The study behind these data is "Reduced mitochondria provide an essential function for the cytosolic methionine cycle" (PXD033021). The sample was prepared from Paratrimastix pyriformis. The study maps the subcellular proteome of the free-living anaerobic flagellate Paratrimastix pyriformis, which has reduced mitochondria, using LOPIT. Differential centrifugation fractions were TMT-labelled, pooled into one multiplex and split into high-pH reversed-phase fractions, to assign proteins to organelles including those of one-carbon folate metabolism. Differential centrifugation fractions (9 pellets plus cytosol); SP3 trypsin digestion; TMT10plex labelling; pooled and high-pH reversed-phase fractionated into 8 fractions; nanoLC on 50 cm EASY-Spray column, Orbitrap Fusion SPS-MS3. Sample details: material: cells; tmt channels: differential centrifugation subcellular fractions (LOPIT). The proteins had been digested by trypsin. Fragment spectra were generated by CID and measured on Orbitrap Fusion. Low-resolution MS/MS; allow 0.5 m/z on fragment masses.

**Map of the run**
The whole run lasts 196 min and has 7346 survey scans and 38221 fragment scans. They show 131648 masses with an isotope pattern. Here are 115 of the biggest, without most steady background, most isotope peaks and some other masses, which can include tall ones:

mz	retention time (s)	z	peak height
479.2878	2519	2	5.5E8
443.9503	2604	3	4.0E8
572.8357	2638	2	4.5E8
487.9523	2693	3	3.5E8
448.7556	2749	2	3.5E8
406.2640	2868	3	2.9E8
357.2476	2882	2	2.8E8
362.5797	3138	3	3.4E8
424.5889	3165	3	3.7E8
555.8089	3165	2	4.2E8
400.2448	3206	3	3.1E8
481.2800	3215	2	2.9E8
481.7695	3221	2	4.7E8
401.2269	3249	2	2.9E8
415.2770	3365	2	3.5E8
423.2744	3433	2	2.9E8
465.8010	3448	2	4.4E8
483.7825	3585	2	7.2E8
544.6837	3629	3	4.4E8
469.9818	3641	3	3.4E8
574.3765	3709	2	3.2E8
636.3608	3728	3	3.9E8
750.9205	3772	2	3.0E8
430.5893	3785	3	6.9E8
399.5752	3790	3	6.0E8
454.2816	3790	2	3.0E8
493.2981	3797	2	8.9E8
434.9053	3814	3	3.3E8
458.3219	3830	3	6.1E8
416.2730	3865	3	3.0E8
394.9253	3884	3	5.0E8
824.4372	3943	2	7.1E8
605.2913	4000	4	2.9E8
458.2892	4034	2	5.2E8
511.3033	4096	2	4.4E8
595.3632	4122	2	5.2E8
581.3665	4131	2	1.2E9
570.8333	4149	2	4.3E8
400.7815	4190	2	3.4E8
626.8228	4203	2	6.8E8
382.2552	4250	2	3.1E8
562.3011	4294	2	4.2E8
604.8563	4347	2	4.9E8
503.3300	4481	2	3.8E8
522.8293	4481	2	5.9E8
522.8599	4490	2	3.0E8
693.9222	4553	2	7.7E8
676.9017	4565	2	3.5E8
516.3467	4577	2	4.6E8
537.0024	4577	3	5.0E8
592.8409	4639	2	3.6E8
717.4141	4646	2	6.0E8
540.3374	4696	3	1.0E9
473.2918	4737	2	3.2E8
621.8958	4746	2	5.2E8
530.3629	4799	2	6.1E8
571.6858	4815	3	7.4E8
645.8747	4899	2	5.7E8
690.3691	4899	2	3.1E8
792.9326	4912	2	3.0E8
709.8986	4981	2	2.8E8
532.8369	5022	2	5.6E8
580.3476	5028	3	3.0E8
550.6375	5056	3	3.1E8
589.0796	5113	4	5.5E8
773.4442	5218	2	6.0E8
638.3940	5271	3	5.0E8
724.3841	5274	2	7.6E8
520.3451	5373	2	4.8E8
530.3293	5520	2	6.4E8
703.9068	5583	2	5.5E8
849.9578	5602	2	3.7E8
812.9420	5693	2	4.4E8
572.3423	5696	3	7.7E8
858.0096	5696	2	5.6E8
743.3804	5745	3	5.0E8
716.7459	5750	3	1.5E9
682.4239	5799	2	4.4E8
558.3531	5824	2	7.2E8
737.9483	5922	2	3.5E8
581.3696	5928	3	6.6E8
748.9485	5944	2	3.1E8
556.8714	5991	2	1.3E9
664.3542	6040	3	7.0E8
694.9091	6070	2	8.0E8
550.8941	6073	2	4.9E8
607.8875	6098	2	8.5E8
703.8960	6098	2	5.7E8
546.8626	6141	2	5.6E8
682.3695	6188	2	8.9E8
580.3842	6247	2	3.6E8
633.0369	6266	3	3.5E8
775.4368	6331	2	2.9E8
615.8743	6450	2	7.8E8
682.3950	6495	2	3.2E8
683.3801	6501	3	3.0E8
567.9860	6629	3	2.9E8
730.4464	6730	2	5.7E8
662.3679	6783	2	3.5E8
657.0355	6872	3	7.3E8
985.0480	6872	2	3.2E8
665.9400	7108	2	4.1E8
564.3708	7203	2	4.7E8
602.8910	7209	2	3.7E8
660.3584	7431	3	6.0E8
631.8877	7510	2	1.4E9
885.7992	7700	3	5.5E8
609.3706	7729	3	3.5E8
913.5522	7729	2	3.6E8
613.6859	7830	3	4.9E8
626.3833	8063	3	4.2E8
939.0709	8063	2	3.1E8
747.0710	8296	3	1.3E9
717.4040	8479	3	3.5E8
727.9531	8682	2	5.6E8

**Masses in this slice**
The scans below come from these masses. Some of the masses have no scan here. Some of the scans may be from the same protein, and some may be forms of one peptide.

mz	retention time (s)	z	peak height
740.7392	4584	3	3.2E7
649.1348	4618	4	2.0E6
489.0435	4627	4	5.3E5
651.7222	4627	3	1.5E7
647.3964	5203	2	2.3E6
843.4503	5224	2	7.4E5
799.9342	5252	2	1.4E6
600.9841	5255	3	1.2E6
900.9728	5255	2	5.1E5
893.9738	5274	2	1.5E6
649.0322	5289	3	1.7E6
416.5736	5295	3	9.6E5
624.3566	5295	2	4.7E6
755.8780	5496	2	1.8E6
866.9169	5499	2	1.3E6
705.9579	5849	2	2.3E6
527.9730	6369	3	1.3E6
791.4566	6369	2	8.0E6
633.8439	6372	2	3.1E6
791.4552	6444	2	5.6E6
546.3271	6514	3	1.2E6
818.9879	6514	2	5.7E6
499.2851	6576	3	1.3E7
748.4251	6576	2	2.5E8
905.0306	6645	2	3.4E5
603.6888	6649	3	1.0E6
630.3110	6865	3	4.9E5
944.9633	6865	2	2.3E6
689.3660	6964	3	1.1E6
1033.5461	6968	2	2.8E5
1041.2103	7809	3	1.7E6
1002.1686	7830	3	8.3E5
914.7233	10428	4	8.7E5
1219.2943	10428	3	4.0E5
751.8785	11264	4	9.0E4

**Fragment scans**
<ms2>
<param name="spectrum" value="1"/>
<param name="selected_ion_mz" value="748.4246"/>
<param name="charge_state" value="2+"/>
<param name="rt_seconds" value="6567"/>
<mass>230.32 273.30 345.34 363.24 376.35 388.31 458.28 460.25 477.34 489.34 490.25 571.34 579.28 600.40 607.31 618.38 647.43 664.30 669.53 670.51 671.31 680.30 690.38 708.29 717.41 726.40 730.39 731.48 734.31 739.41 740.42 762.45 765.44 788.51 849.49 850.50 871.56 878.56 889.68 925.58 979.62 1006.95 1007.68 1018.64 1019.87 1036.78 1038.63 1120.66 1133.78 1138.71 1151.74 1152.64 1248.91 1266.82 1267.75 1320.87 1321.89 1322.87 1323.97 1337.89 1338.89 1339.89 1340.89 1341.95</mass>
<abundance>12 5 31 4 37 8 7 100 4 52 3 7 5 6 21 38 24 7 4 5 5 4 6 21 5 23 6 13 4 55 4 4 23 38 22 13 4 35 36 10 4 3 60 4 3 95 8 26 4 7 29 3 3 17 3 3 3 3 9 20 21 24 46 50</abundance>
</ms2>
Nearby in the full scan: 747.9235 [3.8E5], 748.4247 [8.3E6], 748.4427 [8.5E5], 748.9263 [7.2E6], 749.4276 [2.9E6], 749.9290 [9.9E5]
Sequence: (tmt)-DDFTGIELK(tmt), 0.99
Ion assignments:
| m/z | ion |
|---|---|
| 460.25 | b2+ |
| 1036.78 | y7+ |
| 1007.68 | b7+ |
| 739.41 | prec-H2O++ |
| 489.34 | y2+ |
| 788.51 | y5+ |
| 618.38 | y3+ |
| 376.35 | y1+ |
| 889.68 | y6+ |
| 878.56 | b6+ |
| 345.34 | b1+ |
| 1151.74 | y8+ |
| 1120.66 | b8+ |
| 765.44 | b5+ |
| 708.29 | b4+ |
| 607.31 | b3+ |
| 731.48 | y4+ |
| 600.40 | y3-H2O+ |
| 690.38 | b4-H2O+ |
| 579.28 | a3+ |
| 1018.64 | y7-H2O+ |
| 979.62 | a7+ |
| 1133.78 | y8-H2O+ |
| 871.56 | y6-H2O+ |
| 1152.64 | y8+ 13C |
| 490.25 | y2+ 13C |

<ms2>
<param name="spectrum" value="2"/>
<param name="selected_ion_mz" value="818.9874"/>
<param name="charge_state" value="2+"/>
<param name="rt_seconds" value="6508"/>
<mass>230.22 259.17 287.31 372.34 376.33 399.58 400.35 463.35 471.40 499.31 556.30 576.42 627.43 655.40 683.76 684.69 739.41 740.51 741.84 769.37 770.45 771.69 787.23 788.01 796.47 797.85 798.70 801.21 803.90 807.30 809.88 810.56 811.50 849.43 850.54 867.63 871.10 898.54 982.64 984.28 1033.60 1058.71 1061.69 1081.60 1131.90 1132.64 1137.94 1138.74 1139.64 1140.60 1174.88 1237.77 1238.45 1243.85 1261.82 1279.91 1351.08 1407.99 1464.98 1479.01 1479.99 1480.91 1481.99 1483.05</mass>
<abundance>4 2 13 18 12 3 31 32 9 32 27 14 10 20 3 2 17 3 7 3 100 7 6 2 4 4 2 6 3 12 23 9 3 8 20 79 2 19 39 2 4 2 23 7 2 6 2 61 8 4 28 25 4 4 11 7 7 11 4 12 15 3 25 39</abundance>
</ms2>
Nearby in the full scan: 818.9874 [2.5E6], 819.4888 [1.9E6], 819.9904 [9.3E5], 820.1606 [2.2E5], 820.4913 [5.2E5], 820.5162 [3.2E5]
Sequence: (tmt)-GLVGVDQYISK(tmt), 0.99
Ion assignments:
| m/z | ion |
|---|---|
| 770.45 | b6+ |
| 867.63 | y5+ |
| 1138.74 | y8+ |
| 982.64 | y6+ |
| 463.35 | y2+ |
| 499.31 | b3+ |
| 400.35 | b2+ |
| 1174.88 | b9+ |
| 556.30 | b4+ |
| 1237.77 | y9+ |
| 1061.69 | b8+ |
| 809.88 | prec-H2O++ |
| 655.40 | b5+ |
| 850.54 | y5-NH3+ |
| 898.54 | b7+ |
| 372.34 | a2+ |
| 739.41 | y4+ |
| 576.42 | y3+ |
| 287.31 | b1+ |
| 376.33 | y1+ |
| 1261.82 | b10+ |
| 627.43 | a5+ |
| 471.40 | a3+ |
| 849.43 | y5-H2O+ |
| 1139.64 | y8+ 13C |
| 1081.60 | y7+ |
| 1033.60 | a8+ |
| 1243.85 | b10-H2O+ |
| 740.51 | y4+ 13C |
| 259.17 | a1+ |

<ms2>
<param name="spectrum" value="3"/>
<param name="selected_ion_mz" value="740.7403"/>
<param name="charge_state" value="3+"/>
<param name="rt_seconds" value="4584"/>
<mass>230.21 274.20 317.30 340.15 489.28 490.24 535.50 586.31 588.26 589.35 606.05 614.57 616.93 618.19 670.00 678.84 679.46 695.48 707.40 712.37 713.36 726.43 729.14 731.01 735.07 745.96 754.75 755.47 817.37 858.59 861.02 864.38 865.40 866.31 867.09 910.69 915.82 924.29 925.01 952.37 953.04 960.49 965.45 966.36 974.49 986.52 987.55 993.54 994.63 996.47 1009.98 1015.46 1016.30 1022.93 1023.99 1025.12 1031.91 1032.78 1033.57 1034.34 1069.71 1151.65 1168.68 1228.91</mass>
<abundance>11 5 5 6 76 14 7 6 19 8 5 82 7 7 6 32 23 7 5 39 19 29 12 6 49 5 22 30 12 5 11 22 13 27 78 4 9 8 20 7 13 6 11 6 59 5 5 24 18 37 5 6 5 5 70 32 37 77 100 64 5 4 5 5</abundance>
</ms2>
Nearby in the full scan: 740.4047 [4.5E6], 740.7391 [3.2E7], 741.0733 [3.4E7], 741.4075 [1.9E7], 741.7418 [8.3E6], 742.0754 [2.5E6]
Sequence: (tmt)-SGDVFEEGTK(tmt)PNQVVR, 0.99
Ion assignments:
| m/z | ion |
|---|---|
| 614.57 | y9++ |
| 489.28 | b3+ |
| 1023.99 | b15++ |
| 974.49 | b14++ |
| 735.07 | prec-H2O+++ |
| 712.37 | y6+ |
| 678.84 | y10++ |
| 866.31 | y13++ |
| 993.54 | b7+ |
| 864.38 | b6+ |
| 754.75 | b10++ |
| 588.26 | b4+ |
| 713.36 | y6+ 13C |
| 994.63 | b7+ 13C |
| 490.24 | b3+ 13C |
| 865.40 | b6+ 13C |
| 817.37 | y12++ |
| 589.35 | b4+ 13C |
| 535.50 | y7++ |
| 586.31 | y8++ |
| 670.00 | y10-H2O++ |
| 317.30 | b1+ |
| 745.96 | b10-H2O++ |
| 274.20 | y2+ |
| 1069.71 | y7+ |
| 707.40 | a5+ |
| 1151.65 | b9+ |

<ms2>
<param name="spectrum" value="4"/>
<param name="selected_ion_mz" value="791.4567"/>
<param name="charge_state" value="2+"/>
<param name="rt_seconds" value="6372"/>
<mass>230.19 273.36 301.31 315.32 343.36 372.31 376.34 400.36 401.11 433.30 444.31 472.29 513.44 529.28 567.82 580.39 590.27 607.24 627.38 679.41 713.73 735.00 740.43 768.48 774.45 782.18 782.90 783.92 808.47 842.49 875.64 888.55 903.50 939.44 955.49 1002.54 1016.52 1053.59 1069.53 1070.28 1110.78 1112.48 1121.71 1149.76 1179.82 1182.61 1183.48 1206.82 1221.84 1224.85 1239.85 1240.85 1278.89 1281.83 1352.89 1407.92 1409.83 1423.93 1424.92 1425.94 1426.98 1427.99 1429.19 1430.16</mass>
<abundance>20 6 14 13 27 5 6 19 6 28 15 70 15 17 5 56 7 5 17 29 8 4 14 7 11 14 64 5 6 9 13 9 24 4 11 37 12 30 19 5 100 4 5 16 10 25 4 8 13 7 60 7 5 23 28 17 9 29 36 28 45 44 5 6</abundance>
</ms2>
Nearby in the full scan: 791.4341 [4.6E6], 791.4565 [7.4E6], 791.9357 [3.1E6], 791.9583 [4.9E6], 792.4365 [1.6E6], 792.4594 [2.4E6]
Sequence: (tmt)-IQ(deam)GPNYVFGK(tmt), 0.99
Ion assignments:
| m/z | ion |
|---|---|
| 1110.78 | y8+ |
| 472.29 | b2+ |
| 782.90 | prec-H2O++ |
| 1239.85 | y9+ |
| 580.39 | y3+ |
| 1002.54 | b7+ |
| 1053.59 | y7+ |
| 679.41 | y4+ |
| 433.30 | y2+ |
| 343.36 | b1+ |
| 903.50 | b6+ |
| 529.28 | b3+ |
| 1149.76 | b8+ |
| 444.31 | a2+ |
| 740.43 | b5+ |
| 315.32 | a1+ |
| 842.49 | y5+ |
| 1240.85 | y9+ 13C |
| 376.34 | y1+ |
| 1121.71 | a8+ |
| 939.44 | y6-NH3+ |

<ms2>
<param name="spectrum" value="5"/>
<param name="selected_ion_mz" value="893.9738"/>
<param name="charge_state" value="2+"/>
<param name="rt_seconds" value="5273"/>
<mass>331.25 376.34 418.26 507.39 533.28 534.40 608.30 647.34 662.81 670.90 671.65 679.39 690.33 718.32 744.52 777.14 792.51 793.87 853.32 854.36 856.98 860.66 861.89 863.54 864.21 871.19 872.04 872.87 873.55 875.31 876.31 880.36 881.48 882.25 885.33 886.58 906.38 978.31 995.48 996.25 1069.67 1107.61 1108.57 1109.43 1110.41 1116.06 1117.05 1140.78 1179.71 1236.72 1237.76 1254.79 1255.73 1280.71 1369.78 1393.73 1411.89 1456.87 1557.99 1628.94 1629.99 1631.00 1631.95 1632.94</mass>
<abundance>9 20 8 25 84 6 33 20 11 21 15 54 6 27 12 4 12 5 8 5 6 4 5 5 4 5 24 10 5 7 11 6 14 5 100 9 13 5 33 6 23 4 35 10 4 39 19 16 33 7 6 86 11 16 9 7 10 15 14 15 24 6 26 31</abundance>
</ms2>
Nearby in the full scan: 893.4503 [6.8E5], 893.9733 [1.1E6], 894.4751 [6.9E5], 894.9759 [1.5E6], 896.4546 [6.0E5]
Sequence: (tmt)-TSDNAYNIATMK(tmt), 0.99
Ion assignments:
| m/z | ion |
|---|---|
| 885.33 | prec-H2O++ |
| 1254.79 | y9+ |
| 533.28 | b3+ |
| 679.39 | y4+ |
| 1108.57 | b8+ |
| 1179.71 | b9+ |
| 608.30 | y3+ |
| 995.48 | b7+ |
| 718.32 | b5+ |
| 507.39 | y2+ |
| 1069.67 | y7+ |
| 647.34 | b4+ |
| 376.34 | y1+ |
| 1140.78 | y8+ |
| 1280.71 | b10+ |
| 1456.87 | y11+ |
| 881.48 | b6+ |
| 906.38 | y6+ |
| 792.51 | y5+ |
| 1255.73 | y9+ 13C |
| 1109.43 | b8+ 13C |
| 1411.89 | b11+ |
| 1369.78 | y10+ |
| 331.25 | b1+ |
| 418.26 | b2+ |
| 1236.72 | y9-H2O+ |
| 1393.73 | b11-H2O+ |
| 690.33 | a5+ |
| 534.40 | b3+ 13C |
| 978.31 | b7-NH3+ |
| 863.54 | b6-H2O+ |

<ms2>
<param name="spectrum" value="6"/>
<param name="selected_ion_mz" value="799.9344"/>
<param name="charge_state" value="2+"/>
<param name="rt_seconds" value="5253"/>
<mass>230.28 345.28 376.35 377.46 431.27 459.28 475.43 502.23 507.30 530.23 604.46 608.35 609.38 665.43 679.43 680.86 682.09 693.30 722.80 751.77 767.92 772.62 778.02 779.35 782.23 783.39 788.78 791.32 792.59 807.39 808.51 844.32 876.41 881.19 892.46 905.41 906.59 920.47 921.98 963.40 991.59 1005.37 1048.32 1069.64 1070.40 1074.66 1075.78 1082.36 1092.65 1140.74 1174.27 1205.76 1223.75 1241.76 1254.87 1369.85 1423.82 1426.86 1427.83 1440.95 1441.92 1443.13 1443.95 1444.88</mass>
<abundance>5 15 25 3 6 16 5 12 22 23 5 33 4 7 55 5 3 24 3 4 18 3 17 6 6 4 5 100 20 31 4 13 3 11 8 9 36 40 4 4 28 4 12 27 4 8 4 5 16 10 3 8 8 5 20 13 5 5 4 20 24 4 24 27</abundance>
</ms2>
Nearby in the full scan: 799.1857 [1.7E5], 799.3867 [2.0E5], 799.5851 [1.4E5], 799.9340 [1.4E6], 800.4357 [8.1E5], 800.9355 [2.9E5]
Against scan 5, the neutral mass is about 188.08 Da lighter. Recurring here: that scan's y2+, y3+, y4+, y5+, y6+, y7+, y8+ and y9+. Shifted by that mass: that scan's b3+ to 345.28 (b1+ here), b4+ to 459.28 (b2+ here), b5+ to 530.23 (b3+ here), b6+ to 693.30 (b4+ here), b7+ to 807.39 (b5+ here).
Sequence: (tmt)-DNAYNIATMK(tmt), 0.99
Ion assignments:
| m/z | ion |
|---|---|
| 791.32 | prec-H2O++ |
| 679.43 | y4+ |
| 920.47 | b6+ |
| 906.59 | y6+ |
| 608.35 | y3+ |
| 807.39 | b5+ |
| 991.59 | b7+ |
| 1069.64 | y7+ |
| 376.35 | y1+ |
| 693.30 | b4+ |
| 530.23 | b3+ |
| 507.30 | y2+ |
| 792.59 | y5+ |
| 1254.87 | y9+ |
| 459.28 | b2+ |
| 1092.65 | b8+ |
| 345.28 | b1+ |
| 502.23 | a3+ |
| 1140.74 | y8+ |
| 1223.75 | b9+ |
| 1074.66 | b8-H2O+ |
| 1205.76 | b9-H2O+ |
| 892.46 | a6+ |
| 665.43 | a4+ |
| 431.27 | a2+ |
| 779.35 | a5+ |
| 1075.78 | b8-H2O+ 13C |
| 808.51 | b5+ 13C |
| 609.38 | y3+ 13C |
| 377.46 | y1+ 13C |

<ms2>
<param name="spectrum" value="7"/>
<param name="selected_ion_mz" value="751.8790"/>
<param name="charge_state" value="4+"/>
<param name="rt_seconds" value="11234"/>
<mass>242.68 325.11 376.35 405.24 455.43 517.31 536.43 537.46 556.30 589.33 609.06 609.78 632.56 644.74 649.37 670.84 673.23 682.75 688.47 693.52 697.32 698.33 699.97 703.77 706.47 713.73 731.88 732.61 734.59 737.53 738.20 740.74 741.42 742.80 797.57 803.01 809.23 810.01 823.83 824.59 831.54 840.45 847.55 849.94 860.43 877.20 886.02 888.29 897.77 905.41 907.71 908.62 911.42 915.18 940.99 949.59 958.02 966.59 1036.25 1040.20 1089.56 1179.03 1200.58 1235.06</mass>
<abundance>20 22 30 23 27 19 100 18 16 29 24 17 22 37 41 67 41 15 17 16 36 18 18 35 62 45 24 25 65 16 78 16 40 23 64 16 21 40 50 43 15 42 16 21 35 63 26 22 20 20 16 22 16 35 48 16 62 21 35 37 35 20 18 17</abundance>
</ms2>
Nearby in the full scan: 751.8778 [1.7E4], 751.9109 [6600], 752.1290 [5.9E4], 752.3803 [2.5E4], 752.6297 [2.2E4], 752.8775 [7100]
Sequence: (tmt)-ISDPVVSYSESVTAESSEVC(cam)LC(cam)K(tmt), 0.99
Ion assignments:
| m/z | ion |
|---|---|
| 536.43 | y2+ |
| 670.84 | y9++ |
| 797.57 | b13++ |
| 706.47 | y10++ |
| 958.02 | y15++ |
| 940.99 | b16++ |
| 840.45 | b6+ |
| 649.37 | y3+ |
| 741.42 | b5+ |
| 697.32 | b11++ |
| 1089.56 | b19-H2O++ |
| 376.35 | y1+ |
| 405.24 | y4++ |
| 908.62 | y5+ |
| 849.94 | y13++ |
| 809.23 | y4+ |
| 897.77 | b15++ |
| 1179.03 | b20++ |
| 517.31 | a3+ |
| 537.46 | y2+ 13C |
| 1235.06 | b21++ |
| 688.47 | b11-H2O++ |

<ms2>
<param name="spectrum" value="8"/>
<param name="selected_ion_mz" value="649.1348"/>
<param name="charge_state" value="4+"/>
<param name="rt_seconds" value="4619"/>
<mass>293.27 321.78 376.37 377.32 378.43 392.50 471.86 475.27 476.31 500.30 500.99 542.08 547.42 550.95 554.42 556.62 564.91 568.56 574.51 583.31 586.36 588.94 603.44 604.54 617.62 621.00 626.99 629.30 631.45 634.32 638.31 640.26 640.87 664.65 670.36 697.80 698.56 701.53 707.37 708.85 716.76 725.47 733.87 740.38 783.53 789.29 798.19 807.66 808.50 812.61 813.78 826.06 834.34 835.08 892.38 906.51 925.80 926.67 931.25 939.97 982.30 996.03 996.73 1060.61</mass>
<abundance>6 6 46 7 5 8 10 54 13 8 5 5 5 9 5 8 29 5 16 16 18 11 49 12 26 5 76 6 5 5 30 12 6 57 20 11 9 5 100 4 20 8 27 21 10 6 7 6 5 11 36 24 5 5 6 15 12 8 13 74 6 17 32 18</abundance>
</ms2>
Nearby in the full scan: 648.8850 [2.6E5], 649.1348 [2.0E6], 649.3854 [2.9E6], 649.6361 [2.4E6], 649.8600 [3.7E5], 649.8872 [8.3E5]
Sequence: (tmt)-RGQVISEEQRPGTPLLQVK(tmt), 0.99
Ion assignments:
| m/z | ion |
|---|---|
| 707.37 | b10++ or b17+++ |
| 626.99 | b15+++ |
| 939.97 | b15++ |
| 664.65 | b16+++ |
| 475.27 | y2+ |
| 603.44 | y3+ |
| 376.37 | y1+ |
| 564.91 | b8++ |
| 733.87 | y11++ |
| 740.38 | b18+++ |
| 716.76 | y4+ |
| 670.36 | b4+ |
| 586.36 | y3-NH3+ |
| 996.03 | b16++ |
| 906.51 | y14++ |
| 476.31 | y2+ 13C |
| 604.54 | y3+ 13C |
| 812.61 | y5-NH3+ |
| 783.53 | b5+ |
| 471.86 | b10+++ |
| 392.50 | b5++ |
| 500.30 | b7++ |
| 377.32 | y1+ 13C |
| 798.19 | y12++ |
| 554.42 | b3-NH3+ |

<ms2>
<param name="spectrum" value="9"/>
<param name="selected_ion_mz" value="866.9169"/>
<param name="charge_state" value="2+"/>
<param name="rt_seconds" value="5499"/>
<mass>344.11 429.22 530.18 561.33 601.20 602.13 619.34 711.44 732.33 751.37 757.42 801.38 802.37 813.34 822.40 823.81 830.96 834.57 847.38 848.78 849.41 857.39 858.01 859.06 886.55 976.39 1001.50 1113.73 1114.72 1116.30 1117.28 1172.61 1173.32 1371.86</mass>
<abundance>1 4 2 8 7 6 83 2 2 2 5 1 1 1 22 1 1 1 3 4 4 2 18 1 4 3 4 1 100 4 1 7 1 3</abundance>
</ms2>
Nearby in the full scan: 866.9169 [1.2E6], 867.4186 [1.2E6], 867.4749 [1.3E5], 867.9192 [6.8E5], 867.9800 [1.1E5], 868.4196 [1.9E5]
Sequence: (tmt)-TTEPVEDIPC(cam)GNTA, 0.90
Ion assignments:
| m/z | ion |
|---|---|
| 1114.72 | b8+ |
| 619.34 | y6+ |
| 858.01 | prec-H2O++ |
| 561.33 | b3+ |
| 601.20 | y6-H2O+ |
| 1172.61 | y11+ |
| 757.42 | b5+ |
| 1001.50 | b7+ |
| 886.55 | b6+ |
| 976.39 | y9+ |
| 1371.86 | b10+ |
| 847.38 | y8+ |
| 732.33 | y7+ |

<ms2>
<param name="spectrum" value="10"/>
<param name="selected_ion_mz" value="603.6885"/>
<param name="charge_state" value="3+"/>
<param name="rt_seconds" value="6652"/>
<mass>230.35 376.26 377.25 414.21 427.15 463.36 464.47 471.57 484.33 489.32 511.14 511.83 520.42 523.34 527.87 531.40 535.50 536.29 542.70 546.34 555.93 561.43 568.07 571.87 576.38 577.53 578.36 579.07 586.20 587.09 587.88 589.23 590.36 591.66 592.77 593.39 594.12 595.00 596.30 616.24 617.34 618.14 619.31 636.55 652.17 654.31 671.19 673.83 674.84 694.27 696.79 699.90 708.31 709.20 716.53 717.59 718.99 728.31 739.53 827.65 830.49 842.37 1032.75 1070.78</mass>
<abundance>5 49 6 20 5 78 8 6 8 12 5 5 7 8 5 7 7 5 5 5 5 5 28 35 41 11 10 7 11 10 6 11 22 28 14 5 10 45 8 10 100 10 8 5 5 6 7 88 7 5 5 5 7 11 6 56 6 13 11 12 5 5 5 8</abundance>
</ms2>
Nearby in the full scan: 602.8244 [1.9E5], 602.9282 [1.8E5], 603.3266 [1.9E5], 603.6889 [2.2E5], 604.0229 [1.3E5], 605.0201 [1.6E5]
Relative to scan 2, this peptide measures about 172.08 Da heavier. Recurring here: that scan's y1+, y2+, y3+ and y4+. Shifted by that mass: that scan's b4+ to 728.31 (b6+ here), b5+ to 827.65 (b7+ here), b7+ to 1070.78 (b9+ here).
Sequence: (tmt)-TAGLVGVDQYISK(tmt), 0.99
Ion assignments:
| m/z | ion |
|---|---|
| 617.34 | b10++ |
| 673.83 | b11++ |
| 463.36 | y2+ |
| 717.59 | b12++ |
| 376.26 | y1+ |
| 576.38 | y3+ |
| 414.21 | b7++ |
| 728.31 | b6+ |
| 827.65 | b7+ |
| 739.53 | y4+ |
| 577.53 | y3+ 13C |
| 1070.78 | b9+ |
| 464.47 | y2+ 13C |
| 377.25 | y1+ 13C |

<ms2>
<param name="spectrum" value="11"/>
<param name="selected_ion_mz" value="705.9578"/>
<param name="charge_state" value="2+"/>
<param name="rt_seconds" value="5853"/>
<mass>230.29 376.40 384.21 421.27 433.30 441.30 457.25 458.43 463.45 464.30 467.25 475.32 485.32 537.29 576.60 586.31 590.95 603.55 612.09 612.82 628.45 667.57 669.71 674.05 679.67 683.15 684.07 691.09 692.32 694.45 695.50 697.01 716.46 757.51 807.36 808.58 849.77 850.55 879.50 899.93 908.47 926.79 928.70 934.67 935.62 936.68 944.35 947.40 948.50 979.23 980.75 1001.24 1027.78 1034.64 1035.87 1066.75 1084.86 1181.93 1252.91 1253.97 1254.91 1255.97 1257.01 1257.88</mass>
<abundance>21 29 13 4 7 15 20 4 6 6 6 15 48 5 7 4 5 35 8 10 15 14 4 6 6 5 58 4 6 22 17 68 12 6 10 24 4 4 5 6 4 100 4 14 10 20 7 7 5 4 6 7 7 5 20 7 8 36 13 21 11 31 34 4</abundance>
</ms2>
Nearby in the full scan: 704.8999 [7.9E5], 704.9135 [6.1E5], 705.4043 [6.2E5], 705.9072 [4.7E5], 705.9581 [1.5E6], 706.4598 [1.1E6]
Relative to scan 8, the neutral mass is about 1182.61 Da lighter. Shared peaks include scan 8's y1+, y2+, y3+ and y4+.
Sequence: (tmt)-PGTPLLQVK(tmt), 0.99
Ion assignments:
| m/z | ion |
|---|---|
| 926.79 | y6+ |
| 697.01 | prec-H2O++ |
| 485.32 | b3+ |
| 603.55 | y3+ |
| 376.40 | y1+ |
| 808.58 | b6+ |
| 457.25 | a3+ or y2-H2O+ |
| 936.68 | b7+ |
| 1035.87 | b8+ |
| 475.32 | y2+ |
| 667.57 | a5+ |
| 384.21 | b2+ |
| 716.46 | y4+ |
| 1084.86 | y8+ |
| 1027.78 | y7+ |
| 1066.75 | y8-H2O+ |
| 467.25 | b3-H2O+ |

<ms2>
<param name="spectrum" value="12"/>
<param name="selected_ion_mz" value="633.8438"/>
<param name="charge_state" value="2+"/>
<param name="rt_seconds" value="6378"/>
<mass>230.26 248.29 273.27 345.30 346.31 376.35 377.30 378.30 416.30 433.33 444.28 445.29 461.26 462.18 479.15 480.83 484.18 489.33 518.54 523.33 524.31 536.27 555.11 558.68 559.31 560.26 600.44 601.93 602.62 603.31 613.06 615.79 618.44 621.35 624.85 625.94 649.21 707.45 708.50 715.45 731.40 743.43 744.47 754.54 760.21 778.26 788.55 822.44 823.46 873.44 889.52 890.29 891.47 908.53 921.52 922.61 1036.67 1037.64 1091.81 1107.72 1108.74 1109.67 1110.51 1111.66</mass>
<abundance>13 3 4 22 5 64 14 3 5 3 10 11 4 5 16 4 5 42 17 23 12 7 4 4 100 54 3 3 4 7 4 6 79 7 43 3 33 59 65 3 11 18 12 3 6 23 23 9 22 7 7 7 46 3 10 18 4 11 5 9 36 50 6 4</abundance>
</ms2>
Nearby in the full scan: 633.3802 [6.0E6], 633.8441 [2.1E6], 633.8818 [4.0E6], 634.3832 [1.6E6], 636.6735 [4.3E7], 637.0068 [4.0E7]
Relative to scan 1, this peptide measures about 229.16 Da lighter. Recurring here: that scan's y1+, y2+, y3+, y4+, y5+, y6+ and y7+. Shifted by that mass: scan 1's b4+ to 479.15, b5+ to 536.27, b6+ to 649.21, b7+ to 778.26, b8+ to 891.47.
Sequence: DDFTGIELK(tmt), 0.99
Ion assignments:
| m/z | ion |
|---|---|
| 618.44 | y3+ |
| 376.35 | y1+ |
| 891.47 | b8+ |
| 624.85 | prec-H2O++ |
| 489.33 | y2+ |
| 649.21 | b6+ |
| 788.55 | y5+ |
| 778.26 | b7+ |
| 479.15 | b4+ |
| 377.30 | y1+ 13C |
| 445.29 | y6++ |
| 731.40 | y4+ |
| 536.27 | b5+ |
| 621.35 | a6+ |
| 889.52 | y6+ |
| 873.44 | b8-H2O+ |
| 462.18 | b4-NH3+ |
| 461.26 | b4-H2O+ |
| 1036.67 | y7+ |
| 600.44 | y3-H2O+ |

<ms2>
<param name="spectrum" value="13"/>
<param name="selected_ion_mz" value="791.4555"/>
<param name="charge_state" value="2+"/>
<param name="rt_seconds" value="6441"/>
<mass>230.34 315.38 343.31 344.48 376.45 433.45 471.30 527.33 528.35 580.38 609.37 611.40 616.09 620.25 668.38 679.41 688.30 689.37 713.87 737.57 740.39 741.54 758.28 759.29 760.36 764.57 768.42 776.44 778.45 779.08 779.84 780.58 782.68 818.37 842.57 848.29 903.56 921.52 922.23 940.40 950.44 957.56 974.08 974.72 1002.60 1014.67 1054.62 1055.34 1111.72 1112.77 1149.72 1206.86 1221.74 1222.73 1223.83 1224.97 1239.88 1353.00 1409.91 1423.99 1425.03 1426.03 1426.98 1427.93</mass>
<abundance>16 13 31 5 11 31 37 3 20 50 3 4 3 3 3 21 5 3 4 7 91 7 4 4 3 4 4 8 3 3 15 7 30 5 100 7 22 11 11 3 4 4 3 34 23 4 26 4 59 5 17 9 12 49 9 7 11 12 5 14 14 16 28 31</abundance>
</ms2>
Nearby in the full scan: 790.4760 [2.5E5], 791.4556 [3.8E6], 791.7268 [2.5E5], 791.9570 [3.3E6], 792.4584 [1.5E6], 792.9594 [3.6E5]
The same precursor as scan 4. A modification may sit on another residue here, which would move the fragments between the two sites. Recurring here: that scan's b7+, b8+, y1+, y2+, y3+, y4+, y5+ and y9+.
Sequence: (tmt)-IQGPN(deam)YVFGK(tmt), 0.99
Ion assignments:
| m/z | ion |
|---|---|
| 842.57 | y5+ |
| 740.39 | b5+ |
| 1111.72 | y8+ |
| 580.38 | y3+ |
| 1222.73 | y9-NH3+ |
| 471.30 | b2+ |
| 343.31 | b1+ |
| 433.45 | y2+ |
| 782.68 | prec-H2O++ |
| 1054.62 | y7+ |
| 1002.60 | b7+ |
| 903.56 | b6+ |
| 679.41 | y4+ |
| 528.35 | b3+ |
| 1149.72 | b8+ |
| 315.38 | a1+ |
| 1221.74 | y9-H2O+ |
| 376.45 | y1+ |
| 1239.88 | y9+ |
| 1223.83 | y9-NH3+ 13C |
| 1206.86 | b9+ |
| 741.54 | b5+ 13C |
| 1112.77 | y8+ 13C |
| 957.56 | y6+ |

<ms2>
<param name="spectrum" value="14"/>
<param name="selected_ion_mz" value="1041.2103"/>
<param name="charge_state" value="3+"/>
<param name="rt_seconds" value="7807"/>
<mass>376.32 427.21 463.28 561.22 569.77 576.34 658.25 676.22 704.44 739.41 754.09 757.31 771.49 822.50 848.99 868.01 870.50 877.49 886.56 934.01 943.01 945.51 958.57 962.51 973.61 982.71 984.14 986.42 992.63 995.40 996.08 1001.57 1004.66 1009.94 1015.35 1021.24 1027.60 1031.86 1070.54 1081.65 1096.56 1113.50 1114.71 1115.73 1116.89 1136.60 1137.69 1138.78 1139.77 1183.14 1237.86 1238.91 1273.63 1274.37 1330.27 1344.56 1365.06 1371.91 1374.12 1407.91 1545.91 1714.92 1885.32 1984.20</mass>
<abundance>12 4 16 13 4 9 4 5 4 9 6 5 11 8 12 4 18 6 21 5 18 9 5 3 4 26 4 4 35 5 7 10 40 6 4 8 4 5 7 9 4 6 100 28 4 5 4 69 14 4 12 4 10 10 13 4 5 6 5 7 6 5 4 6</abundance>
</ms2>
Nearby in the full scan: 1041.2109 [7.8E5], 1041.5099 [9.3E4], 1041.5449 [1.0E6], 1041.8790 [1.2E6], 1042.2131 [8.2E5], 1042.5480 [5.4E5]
Relative to scan 10, this peptide measures about 1312.57 Da heavier. Shared peaks include scan 10's y1+, y2+, y3+ and y4+. Moved by the same mass, divided by the ion's charge: scan 10's b7++ to 1070.54 (b19++ here), b10++ to 1273.63 (b22++ here), b11++ to 1330.27 (b23++ here).
Sequence: (tmt)-TTEPVEDIPC(cam)GNTAGLVGVDQYISK(tmt), 0.99
Ion assignments:
| m/z | ion |
|---|---|
| 1114.71 | b8+ |
| 1138.78 | y8+ |
| 1004.66 | y17++ |
| 992.63 | b17++ |
| 1115.73 | b8+ 13C |
| 982.71 | y6+ |
| 886.56 | b6+ or b15++ |
| 943.01 | b16++ |
| 463.28 | y2+ |
| 1139.77 | y8+ 13C |
| 561.22 | b3+ |
| 1330.27 | b23++ |
| 1237.86 | y9+ |
| 848.99 | b14-H2O++ |
| 376.32 | y1+ |
| 1273.63 | b22++ |
| 1001.57 | b7+ |
| 576.34 | y3+ |
| 1081.65 | y7+ |
| 739.41 | y4+ |
| 822.50 | b13++ |
| 1021.24 | b18++ |
| 1070.54 | b19++ |
| 1407.91 | y11+ |
| 877.49 | b15-H2O++ |
| 1371.91 | b10+ |
| 1984.20 | b17+ |
| 676.22 | y10++ |
| 1714.92 | b14+ |
| 934.01 | b16-H2O++ |
| 757.31 | b5+ |
| 1238.91 | y9+ 13C |
| 704.44 | y11++ |
| 973.61 | a7+ |
| 658.25 | b4+ |
| 1096.56 | b8-H2O+ |

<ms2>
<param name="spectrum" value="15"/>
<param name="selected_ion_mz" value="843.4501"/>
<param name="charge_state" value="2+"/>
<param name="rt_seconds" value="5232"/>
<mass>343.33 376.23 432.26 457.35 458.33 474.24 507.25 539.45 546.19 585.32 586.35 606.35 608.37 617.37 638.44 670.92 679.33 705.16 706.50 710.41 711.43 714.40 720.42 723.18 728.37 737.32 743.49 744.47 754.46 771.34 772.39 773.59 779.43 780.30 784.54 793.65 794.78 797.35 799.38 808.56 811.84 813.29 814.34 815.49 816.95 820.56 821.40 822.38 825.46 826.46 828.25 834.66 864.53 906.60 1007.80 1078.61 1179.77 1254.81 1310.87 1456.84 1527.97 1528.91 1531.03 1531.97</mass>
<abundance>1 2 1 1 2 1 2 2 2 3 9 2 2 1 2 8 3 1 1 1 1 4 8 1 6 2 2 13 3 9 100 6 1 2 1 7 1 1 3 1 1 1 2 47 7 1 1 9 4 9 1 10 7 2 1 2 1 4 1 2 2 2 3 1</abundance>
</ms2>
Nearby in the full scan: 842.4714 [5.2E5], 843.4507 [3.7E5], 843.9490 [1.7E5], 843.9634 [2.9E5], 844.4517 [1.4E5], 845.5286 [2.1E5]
Relative to scan 6, this peptide measures about 87.03 Da heavier. Shared peaks include scan 6's y4+ and y9+. Moved by the same mass: scan 6's b2+ to 546.19 (b3+ here).
Sequence: (tmt)-SDNAYNIATMK(tmt), 0.90
Ion assignments:
| m/z | ion |
|---|---|
| 834.66 | prec-H2O++ |
| 1254.81 | y9+ |
| 679.33 | y4+ |
| 546.19 | b3+ |

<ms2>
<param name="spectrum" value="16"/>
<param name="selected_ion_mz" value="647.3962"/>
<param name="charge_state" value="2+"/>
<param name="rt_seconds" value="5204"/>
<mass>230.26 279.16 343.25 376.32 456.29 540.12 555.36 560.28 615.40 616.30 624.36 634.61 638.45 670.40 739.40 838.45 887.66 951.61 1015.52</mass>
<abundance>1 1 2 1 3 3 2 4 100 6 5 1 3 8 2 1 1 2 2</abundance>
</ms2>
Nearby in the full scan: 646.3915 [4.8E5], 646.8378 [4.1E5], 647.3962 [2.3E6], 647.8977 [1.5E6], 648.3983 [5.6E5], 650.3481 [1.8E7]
Sequence: (tmt)-LLVDM(ox)TK(tmt), 0.90
Ion assignments:
| m/z | ion |
|---|---|
| 670.40 | b4+ |
| 624.36 | y3+ |
| 638.45 | prec-H2O++ |
| 456.29 | b2+ |
| 951.61 | y6+ |
| 343.25 | b1+ |
| 555.36 | b3+ |
| 739.40 | y4+ |
| 838.45 | y5+ |
| 376.32 | y1+ |

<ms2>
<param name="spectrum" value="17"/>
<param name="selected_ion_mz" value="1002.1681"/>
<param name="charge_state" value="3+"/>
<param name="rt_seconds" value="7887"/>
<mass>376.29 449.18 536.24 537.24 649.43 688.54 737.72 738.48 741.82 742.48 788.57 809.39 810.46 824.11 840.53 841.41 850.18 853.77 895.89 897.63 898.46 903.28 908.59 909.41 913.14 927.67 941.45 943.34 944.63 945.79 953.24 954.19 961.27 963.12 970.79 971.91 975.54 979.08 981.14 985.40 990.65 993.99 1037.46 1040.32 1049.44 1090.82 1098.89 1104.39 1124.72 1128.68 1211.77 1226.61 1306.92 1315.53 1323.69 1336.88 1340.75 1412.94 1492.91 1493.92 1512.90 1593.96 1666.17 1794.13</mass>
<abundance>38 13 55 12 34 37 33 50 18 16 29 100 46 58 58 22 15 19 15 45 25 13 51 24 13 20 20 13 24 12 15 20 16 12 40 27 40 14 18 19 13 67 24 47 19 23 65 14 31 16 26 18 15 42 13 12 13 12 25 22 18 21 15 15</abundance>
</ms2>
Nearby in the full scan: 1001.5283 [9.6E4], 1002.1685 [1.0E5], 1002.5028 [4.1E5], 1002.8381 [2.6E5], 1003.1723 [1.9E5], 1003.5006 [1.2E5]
Same neutral mass as scan 7, in a different charge state, but 56 min earlier. Shared peaks include that scan's b15++, b16++, y1+, y2+, y3+, y4+, y5+ and y13++.
Sequence: (tmt)-ISDPVVSYSESVTAESSEVC(cam)LC(cam)K(tmt), 0.99
Ion assignments:
| m/z | ion |
|---|---|
| 809.39 | y4+ |
| 1098.89 | b19++ |
| 824.11 | b14-H2O++ |
| 840.53 | b6+ |
| 536.24 | y2+ |
| 908.59 | y5+ |
| 1040.32 | b18-H2O++ |
| 810.46 | y4+ 13C |
| 897.63 | b15++ |
| 1315.53 | b22++ |
| 975.54 | b17-H2O++ |
| 376.29 | y1+ |
| 688.54 | b11-H2O++ |
| 649.43 | y3+ |
| 1124.72 | y7+ |
| 788.57 | b13-H2O++ |
| 1211.77 | y8+ |
| 1492.91 | b12+ |
| 1037.46 | y6+ |
| 909.41 | y5+ 13C |
| 1090.82 | b8+ |
| 1493.92 | b12+ 13C |
| 841.41 | b6+ 13C |
| 1593.96 | b13+ |
| 927.67 | b7+ |
| 941.45 | b16++ |
| 1049.44 | b18++ |
| 1512.90 | y11+ |
| 1794.13 | b15+ |
| 850.18 | y13++ |
| 1323.69 | y9-NH3+ |
| 1340.75 | y9+ |
| 537.24 | y2+ 13C |

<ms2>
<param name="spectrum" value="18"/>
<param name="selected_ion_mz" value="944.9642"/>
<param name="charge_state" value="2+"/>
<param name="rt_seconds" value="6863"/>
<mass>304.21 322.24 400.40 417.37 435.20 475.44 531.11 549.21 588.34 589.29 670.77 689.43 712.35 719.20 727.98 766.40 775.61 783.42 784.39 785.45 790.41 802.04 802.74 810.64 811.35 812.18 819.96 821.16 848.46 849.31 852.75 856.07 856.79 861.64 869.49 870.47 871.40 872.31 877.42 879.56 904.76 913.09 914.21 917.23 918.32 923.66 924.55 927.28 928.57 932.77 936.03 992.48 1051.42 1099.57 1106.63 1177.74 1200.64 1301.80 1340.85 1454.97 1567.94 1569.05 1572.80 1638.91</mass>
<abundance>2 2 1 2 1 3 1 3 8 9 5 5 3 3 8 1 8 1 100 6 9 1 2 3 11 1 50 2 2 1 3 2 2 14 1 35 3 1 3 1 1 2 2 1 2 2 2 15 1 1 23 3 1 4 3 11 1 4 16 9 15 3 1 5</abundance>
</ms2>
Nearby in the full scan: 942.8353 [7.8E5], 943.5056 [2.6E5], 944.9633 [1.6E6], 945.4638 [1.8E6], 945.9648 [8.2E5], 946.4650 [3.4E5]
Sequence: (tmt)-SGTITTSDNAYNIATM, 0.99
Ion assignments:
| m/z | ion |
|---|---|
| 936.03 | prec-H2O++ |
| 1340.85 | b11+ |
| 1567.94 | b13+ |
| 1177.74 | b10+ |
| 790.41 | b6+ |
| 1454.97 | b12+ |
| 588.34 | b4+ |
| 689.43 | b5+ |
| 1638.91 | b14+ |
| 1301.80 | y12+ |
| 1099.57 | y10+ |
| 712.35 | y6+ |
| 1106.63 | b9+ |
| 549.21 | y5+ |
| 877.42 | b7+ |
| 475.44 | b3+ |
| 992.48 | b8+ |
| 1569.05 | b13+ 13C |
| 304.21 | y3-H2O+ |
| 322.24 | y3+ |

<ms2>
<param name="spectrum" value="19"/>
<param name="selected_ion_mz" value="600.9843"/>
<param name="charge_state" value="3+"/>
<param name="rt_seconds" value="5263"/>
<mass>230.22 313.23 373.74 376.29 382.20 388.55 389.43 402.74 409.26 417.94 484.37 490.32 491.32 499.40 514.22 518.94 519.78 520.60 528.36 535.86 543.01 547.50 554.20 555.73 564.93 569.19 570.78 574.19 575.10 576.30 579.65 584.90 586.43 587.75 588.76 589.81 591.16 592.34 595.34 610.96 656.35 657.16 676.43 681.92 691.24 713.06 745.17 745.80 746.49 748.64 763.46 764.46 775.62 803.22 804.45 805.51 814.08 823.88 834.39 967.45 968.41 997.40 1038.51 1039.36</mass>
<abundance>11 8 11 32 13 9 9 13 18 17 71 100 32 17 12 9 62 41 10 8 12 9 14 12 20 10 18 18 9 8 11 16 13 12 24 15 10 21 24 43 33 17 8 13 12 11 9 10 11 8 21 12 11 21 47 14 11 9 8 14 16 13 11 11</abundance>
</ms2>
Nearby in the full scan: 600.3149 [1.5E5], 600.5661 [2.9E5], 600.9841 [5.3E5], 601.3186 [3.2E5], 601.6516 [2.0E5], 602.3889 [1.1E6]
Sequence: (tmt)-EAM(ox)GGIYAC(cam)LNK(tmt), 0.99
Ion assignments:
| m/z | ion |
|---|---|
| 490.32 | y2+ |
| 484.37 | b7++ |
| 519.78 | b8++ |
| 804.45 | b6+ |
| 656.35 | b10++ |
| 491.32 | y2+ 13C |
| 376.29 | y1+ |
| 595.34 | prec-H2O+++ |
| 763.46 | y4+ |
| 499.40 | y6++ |
| 417.94 | y5++ |
| 967.45 | b7+ |
| 805.51 | b6+ 13C |
| 382.20 | y4++ |
| 402.74 | b6++ |
| 586.43 | y3-NH3+ |
| 764.46 | y4+ 13C |
| 555.73 | y7++ |
| 1038.51 | b8+ |
| 834.39 | y5+ |

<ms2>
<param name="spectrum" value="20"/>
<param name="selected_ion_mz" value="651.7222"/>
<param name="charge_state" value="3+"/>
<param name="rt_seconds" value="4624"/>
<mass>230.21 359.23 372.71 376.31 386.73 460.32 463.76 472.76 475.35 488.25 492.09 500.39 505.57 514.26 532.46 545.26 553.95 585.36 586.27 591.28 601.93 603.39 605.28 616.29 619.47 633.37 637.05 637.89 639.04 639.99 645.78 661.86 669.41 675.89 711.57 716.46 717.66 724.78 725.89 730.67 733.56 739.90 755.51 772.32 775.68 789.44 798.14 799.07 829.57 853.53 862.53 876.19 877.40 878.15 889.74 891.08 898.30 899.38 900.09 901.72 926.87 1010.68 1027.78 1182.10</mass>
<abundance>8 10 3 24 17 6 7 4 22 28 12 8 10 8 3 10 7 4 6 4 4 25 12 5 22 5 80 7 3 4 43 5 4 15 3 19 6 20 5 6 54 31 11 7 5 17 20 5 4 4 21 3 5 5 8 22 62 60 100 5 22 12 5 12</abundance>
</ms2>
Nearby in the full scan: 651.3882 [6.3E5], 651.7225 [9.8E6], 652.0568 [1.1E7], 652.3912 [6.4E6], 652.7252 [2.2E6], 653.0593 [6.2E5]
Compared with scan 11, this peptide measures about 542.24 Da heavier. The peaks in common include that scan's y1+, y2+, y3+, y4+ and y7+.
Sequence: (tmt)-EEQRPGTPLLQVK(tmt), 0.99
Ion assignments:
| m/z | ion |
|---|---|
| 733.56 | y11++ |
| 645.78 | prec-H2O+++ |
| 739.90 | b11++ |
| 488.25 | b2+ |
| 603.39 | y3+ |
| 376.31 | y1+ |
| 475.35 | y2+ |
| 619.47 | b9++ |
| 798.14 | y12++ |
| 716.46 | y4+ |
| 386.73 | b4++ |
| 675.89 | b10++ |
| 1010.68 | y7-NH3+ |
| 359.23 | b1+ |
| 505.57 | y7-H2O++ or b7-H2O++ |
| 514.26 | b7++ or y7++ |
| 553.95 | b8-H2O++ |
| 772.32 | b4+ |
| 460.32 | a2+ |
| 616.29 | b3+ |
| 1027.78 | y7+ |
| 669.41 | y10++ |
| 829.57 | y5+ |
| 585.36 | y3-H2O+ |

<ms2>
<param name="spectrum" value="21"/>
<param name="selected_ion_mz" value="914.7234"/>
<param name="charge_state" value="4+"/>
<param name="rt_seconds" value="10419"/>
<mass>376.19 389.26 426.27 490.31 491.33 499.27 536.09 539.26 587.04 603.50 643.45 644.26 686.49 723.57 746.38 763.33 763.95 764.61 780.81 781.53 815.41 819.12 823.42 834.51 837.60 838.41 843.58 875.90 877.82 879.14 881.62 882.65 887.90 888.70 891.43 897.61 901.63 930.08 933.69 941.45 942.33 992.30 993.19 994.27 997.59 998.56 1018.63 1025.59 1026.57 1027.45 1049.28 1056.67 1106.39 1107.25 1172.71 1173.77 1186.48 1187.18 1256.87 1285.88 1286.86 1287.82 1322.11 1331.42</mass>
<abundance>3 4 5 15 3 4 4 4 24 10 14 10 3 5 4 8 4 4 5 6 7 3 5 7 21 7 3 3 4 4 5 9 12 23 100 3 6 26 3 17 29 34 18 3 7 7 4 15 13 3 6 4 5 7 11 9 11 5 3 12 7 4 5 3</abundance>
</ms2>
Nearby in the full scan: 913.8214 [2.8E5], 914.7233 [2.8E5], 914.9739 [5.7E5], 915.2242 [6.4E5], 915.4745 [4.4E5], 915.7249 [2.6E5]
Compared with scan 19, the neutral mass is about 1854.93 Da heavier. Shared peaks include that scan's y1+, y2+, y4+ and y5+.
Sequence: (tmt)-PVLM(ox)EPIFLC(cam)DITTPQEAMGGIYAC(cam)LNK(tmt), 0.99
Ion assignments:
| m/z | ion |
|---|---|
| 891.43 | y14++ |
| 992.30 | y16++ |
| 587.04 | b8++ |
| 837.60 | b12++ |
| 941.45 | y15++ |
| 490.31 | y2+ |
| 1025.59 | b7+ |
| 643.45 | b9++ |
| 1285.88 | b9+ |
| 1186.48 | y19++ |
| 1172.71 | b8+ |
| 603.50 | y3+ |
| 1173.77 | b8+ 13C |
| 763.33 | y4+ |
| 815.41 | b5+ |
| 997.59 | y6+ |
| 1286.86 | b9+ 13C |
| 834.51 | y5+ |
| 426.27 | b2+ |
| 746.38 | y4-NH3+ |
| 539.26 | b3+ |
| 686.49 | b4+ |
| 491.33 | y2+ 13C |
| 376.19 | y1+ |

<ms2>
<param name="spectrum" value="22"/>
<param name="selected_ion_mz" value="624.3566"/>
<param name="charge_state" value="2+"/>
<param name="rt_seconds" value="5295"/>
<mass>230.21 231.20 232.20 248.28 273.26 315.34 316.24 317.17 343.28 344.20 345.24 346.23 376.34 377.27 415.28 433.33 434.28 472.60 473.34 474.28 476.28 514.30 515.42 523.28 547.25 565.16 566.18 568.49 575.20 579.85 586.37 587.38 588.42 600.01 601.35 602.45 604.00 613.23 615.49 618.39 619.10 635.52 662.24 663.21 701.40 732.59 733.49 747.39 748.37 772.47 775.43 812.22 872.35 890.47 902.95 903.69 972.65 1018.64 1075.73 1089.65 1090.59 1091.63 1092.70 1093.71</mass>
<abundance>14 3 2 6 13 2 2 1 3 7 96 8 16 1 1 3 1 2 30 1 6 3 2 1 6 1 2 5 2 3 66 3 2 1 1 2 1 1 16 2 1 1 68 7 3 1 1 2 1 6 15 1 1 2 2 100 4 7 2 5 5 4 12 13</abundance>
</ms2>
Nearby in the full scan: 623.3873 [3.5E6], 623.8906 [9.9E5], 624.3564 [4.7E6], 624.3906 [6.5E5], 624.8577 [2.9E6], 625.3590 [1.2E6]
Sequence: (tmt)-N(deam)MADLPK(tmt), 0.99
Ion assignments:
| m/z | ion |
|---|---|
| 903.69 | y6+ |
| 345.24 | b1+ |
| 662.24 | b4+ |
| 586.37 | y3+ |
| 473.34 | y2+ |
| 376.34 | y1+ |
| 615.49 | prec-H2O++ |
| 775.43 | b5+ |
| 663.21 | b4+ 13C |
| 476.28 | b2+ |
| 547.25 | b3+ |
| 772.47 | y5+ |
| 568.49 | y3-H2O+ |
| 587.38 | y3+ 13C |
| 701.40 | y4+ |
| 474.28 | y2+ 13C |
| 377.27 | y1+ 13C |

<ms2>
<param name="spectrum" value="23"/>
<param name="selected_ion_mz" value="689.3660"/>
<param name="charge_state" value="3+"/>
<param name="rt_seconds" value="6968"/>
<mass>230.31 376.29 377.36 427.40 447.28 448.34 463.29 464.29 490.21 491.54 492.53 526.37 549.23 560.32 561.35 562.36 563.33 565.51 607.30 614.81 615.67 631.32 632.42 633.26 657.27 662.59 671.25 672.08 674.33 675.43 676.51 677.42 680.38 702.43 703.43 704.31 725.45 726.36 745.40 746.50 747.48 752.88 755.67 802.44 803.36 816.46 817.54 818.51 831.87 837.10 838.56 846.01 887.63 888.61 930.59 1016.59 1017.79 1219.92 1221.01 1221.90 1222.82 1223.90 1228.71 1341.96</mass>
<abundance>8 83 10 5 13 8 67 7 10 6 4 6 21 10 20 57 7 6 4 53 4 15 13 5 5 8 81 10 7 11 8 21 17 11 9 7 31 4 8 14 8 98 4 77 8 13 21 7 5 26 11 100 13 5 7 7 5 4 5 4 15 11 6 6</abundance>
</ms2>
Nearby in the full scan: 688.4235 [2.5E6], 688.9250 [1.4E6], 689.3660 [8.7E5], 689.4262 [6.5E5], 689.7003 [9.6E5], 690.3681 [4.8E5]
Sequence: (tmt)-NC(cam)DPNGPLMLYVSK(tmt), 0.99
Ion assignments:
| m/z | ion |
|---|---|
| 846.01 | b13++ |
| 752.88 | b11++ |
| 376.29 | y1+ |
| 671.25 | b10++ |
| 802.44 | b12++ |
| 463.29 | y2+ |
| 562.36 | y3+ |
| 614.81 | b9++ |
| 725.45 | y4+ |
| 837.10 | b13-H2O++ |
| 549.23 | b8++ |
| 838.56 | y5+ |
| 377.36 | y1+ 13C |
| 563.33 | y3+ 13C |
| 464.29 | y2+ 13C |
| 1228.71 | b9+ |
| 726.36 | y4+ 13C |

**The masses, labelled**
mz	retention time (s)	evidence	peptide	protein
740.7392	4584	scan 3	(tmt)-SGDVFEEGTK(tmt)PNQVVR	Elongation factor 2 (A0ABQ8UCI6)
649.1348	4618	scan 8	(tmt)-RGQVISEEQRPGTPLLQVK(tmt)	Elongation factor 2 (A0ABQ8UCI6)
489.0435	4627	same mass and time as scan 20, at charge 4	(tmt)-EEQRPGTPLLQVK(tmt)	Elongation factor 2 (A0ABQ8UCI6)
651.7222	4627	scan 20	(tmt)-EEQRPGTPLLQVK(tmt)	Elongation factor 2 (A0ABQ8UCI6)
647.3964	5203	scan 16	(tmt)-LLVDM(ox)TK(tmt)	Elongation factor 2 (A0ABQ8UCI6)
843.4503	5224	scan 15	(tmt)-SDNAYNIATMK(tmt)	Elongation factor 2 (A0ABQ8UCI6)
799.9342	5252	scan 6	(tmt)-DNAYNIATMK(tmt)	Elongation factor 2 (A0ABQ8UCI6)
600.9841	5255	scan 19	(tmt)-EAM(ox)GGIYAC(cam)LNK(tmt)	Elongation factor 2 (A0ABQ8UCI6)
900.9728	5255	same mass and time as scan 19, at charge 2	(tmt)-EAM(ox)GGIYAC(cam)LNK(tmt)	Elongation factor 2 (A0ABQ8UCI6)
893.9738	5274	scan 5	(tmt)-TSDNAYNIATMK(tmt)	Elongation factor 2 (A0ABQ8UCI6)
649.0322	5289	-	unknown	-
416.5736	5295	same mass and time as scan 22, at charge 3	(tmt)-N(deam)MADLPK(tmt)	Elongation factor 2 (A0ABQ8UCI6)
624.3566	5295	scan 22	(tmt)-N(deam)MADLPK(tmt)	Elongation factor 2 (A0ABQ8UCI6)
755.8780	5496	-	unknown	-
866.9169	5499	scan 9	(tmt)-TTEPVEDIPC(cam)GNTA	Elongation factor 2 (A0ABQ8UCI6)
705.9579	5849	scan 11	(tmt)-PGTPLLQVK(tmt)	Elongation factor 2 (A0ABQ8UCI6)
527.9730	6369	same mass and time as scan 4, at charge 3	(tmt)-IQ(deam)GPNYVFGK(tmt)	Elongation factor 2 (A0ABQ8UCI6)
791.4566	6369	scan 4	(tmt)-IQ(deam)GPNYVFGK(tmt)	Elongation factor 2 (A0ABQ8UCI6)
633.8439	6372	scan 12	DDFTGIELK(tmt)	Elongation factor 2 (A0ABQ8UCI6)
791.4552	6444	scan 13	(tmt)-IQGPN(deam)YVFGK(tmt)	Elongation factor 2 (A0ABQ8UCI6)
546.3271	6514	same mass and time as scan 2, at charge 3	(tmt)-GLVGVDQYISK(tmt)	Elongation factor 2 (A0ABQ8UCI6)
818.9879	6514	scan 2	(tmt)-GLVGVDQYISK(tmt)	Elongation factor 2 (A0ABQ8UCI6)
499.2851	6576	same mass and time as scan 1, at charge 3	(tmt)-DDFTGIELK(tmt)	Elongation factor 2 (A0ABQ8UCI6)
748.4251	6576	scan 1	(tmt)-DDFTGIELK(tmt)	Elongation factor 2 (A0ABQ8UCI6)
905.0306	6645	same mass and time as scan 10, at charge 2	(tmt)-TAGLVGVDQYISK(tmt)	Elongation factor 2 (A0ABQ8UCI6)
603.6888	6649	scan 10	(tmt)-TAGLVGVDQYISK(tmt)	Elongation factor 2 (A0ABQ8UCI6)
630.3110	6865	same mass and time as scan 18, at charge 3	(tmt)-SGTITTSDNAYNIATM	Elongation factor 2 (A0ABQ8UCI6)
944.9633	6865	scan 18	(tmt)-SGTITTSDNAYNIATM	Elongation factor 2 (A0ABQ8UCI6)
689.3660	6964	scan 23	(tmt)-NC(cam)DPNGPLMLYVSK(tmt)	Elongation factor 2 (A0ABQ8UCI6)
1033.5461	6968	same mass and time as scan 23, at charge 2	(tmt)-NC(cam)DPNGPLMLYVSK(tmt)	Elongation factor 2 (A0ABQ8UCI6)
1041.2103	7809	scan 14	(tmt)-TTEPVEDIPC(cam)GNTAGLVGVDQYISK(tmt)	Elongation factor 2 (A0ABQ8UCI6)
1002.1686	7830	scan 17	(tmt)-ISDPVVSYSESVTAESSEVC(cam)LC(cam)K(tmt)	Elongation factor 2 (A0ABQ8UCI6)
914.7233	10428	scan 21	(tmt)-PVLM(ox)EPIFLC(cam)DITTPQEAMGGIYAC(cam)LNK(tmt)	Elongation factor 2 (A0ABQ8UCI6)
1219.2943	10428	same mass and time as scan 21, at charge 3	(tmt)-PVLM(ox)EPIFLC(cam)DITTPQEAMGGIYAC(cam)LNK(tmt)	Elongation factor 2 (A0ABQ8UCI6)
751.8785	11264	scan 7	(tmt)-ISDPVVSYSESVTAESSEVC(cam)LC(cam)K(tmt)	Elongation factor 2 (A0ABQ8UCI6)

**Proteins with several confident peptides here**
- Scans 1, 2, 3, 4, 5, 6, 7, 8, 9, 10, 11, 12, 13, 14, 15, 16, 17, 18, 19, 20, 21, 22 and 23: 20 peptides of Elongation factor 2 (PAPYR_8680, A0ABQ8UCI6). These scans cover residues 432-445, 473-482, 501-542, 557-563, 607-638, 705-711, 782-809, 811-829 and 865-880 of its 902 residues.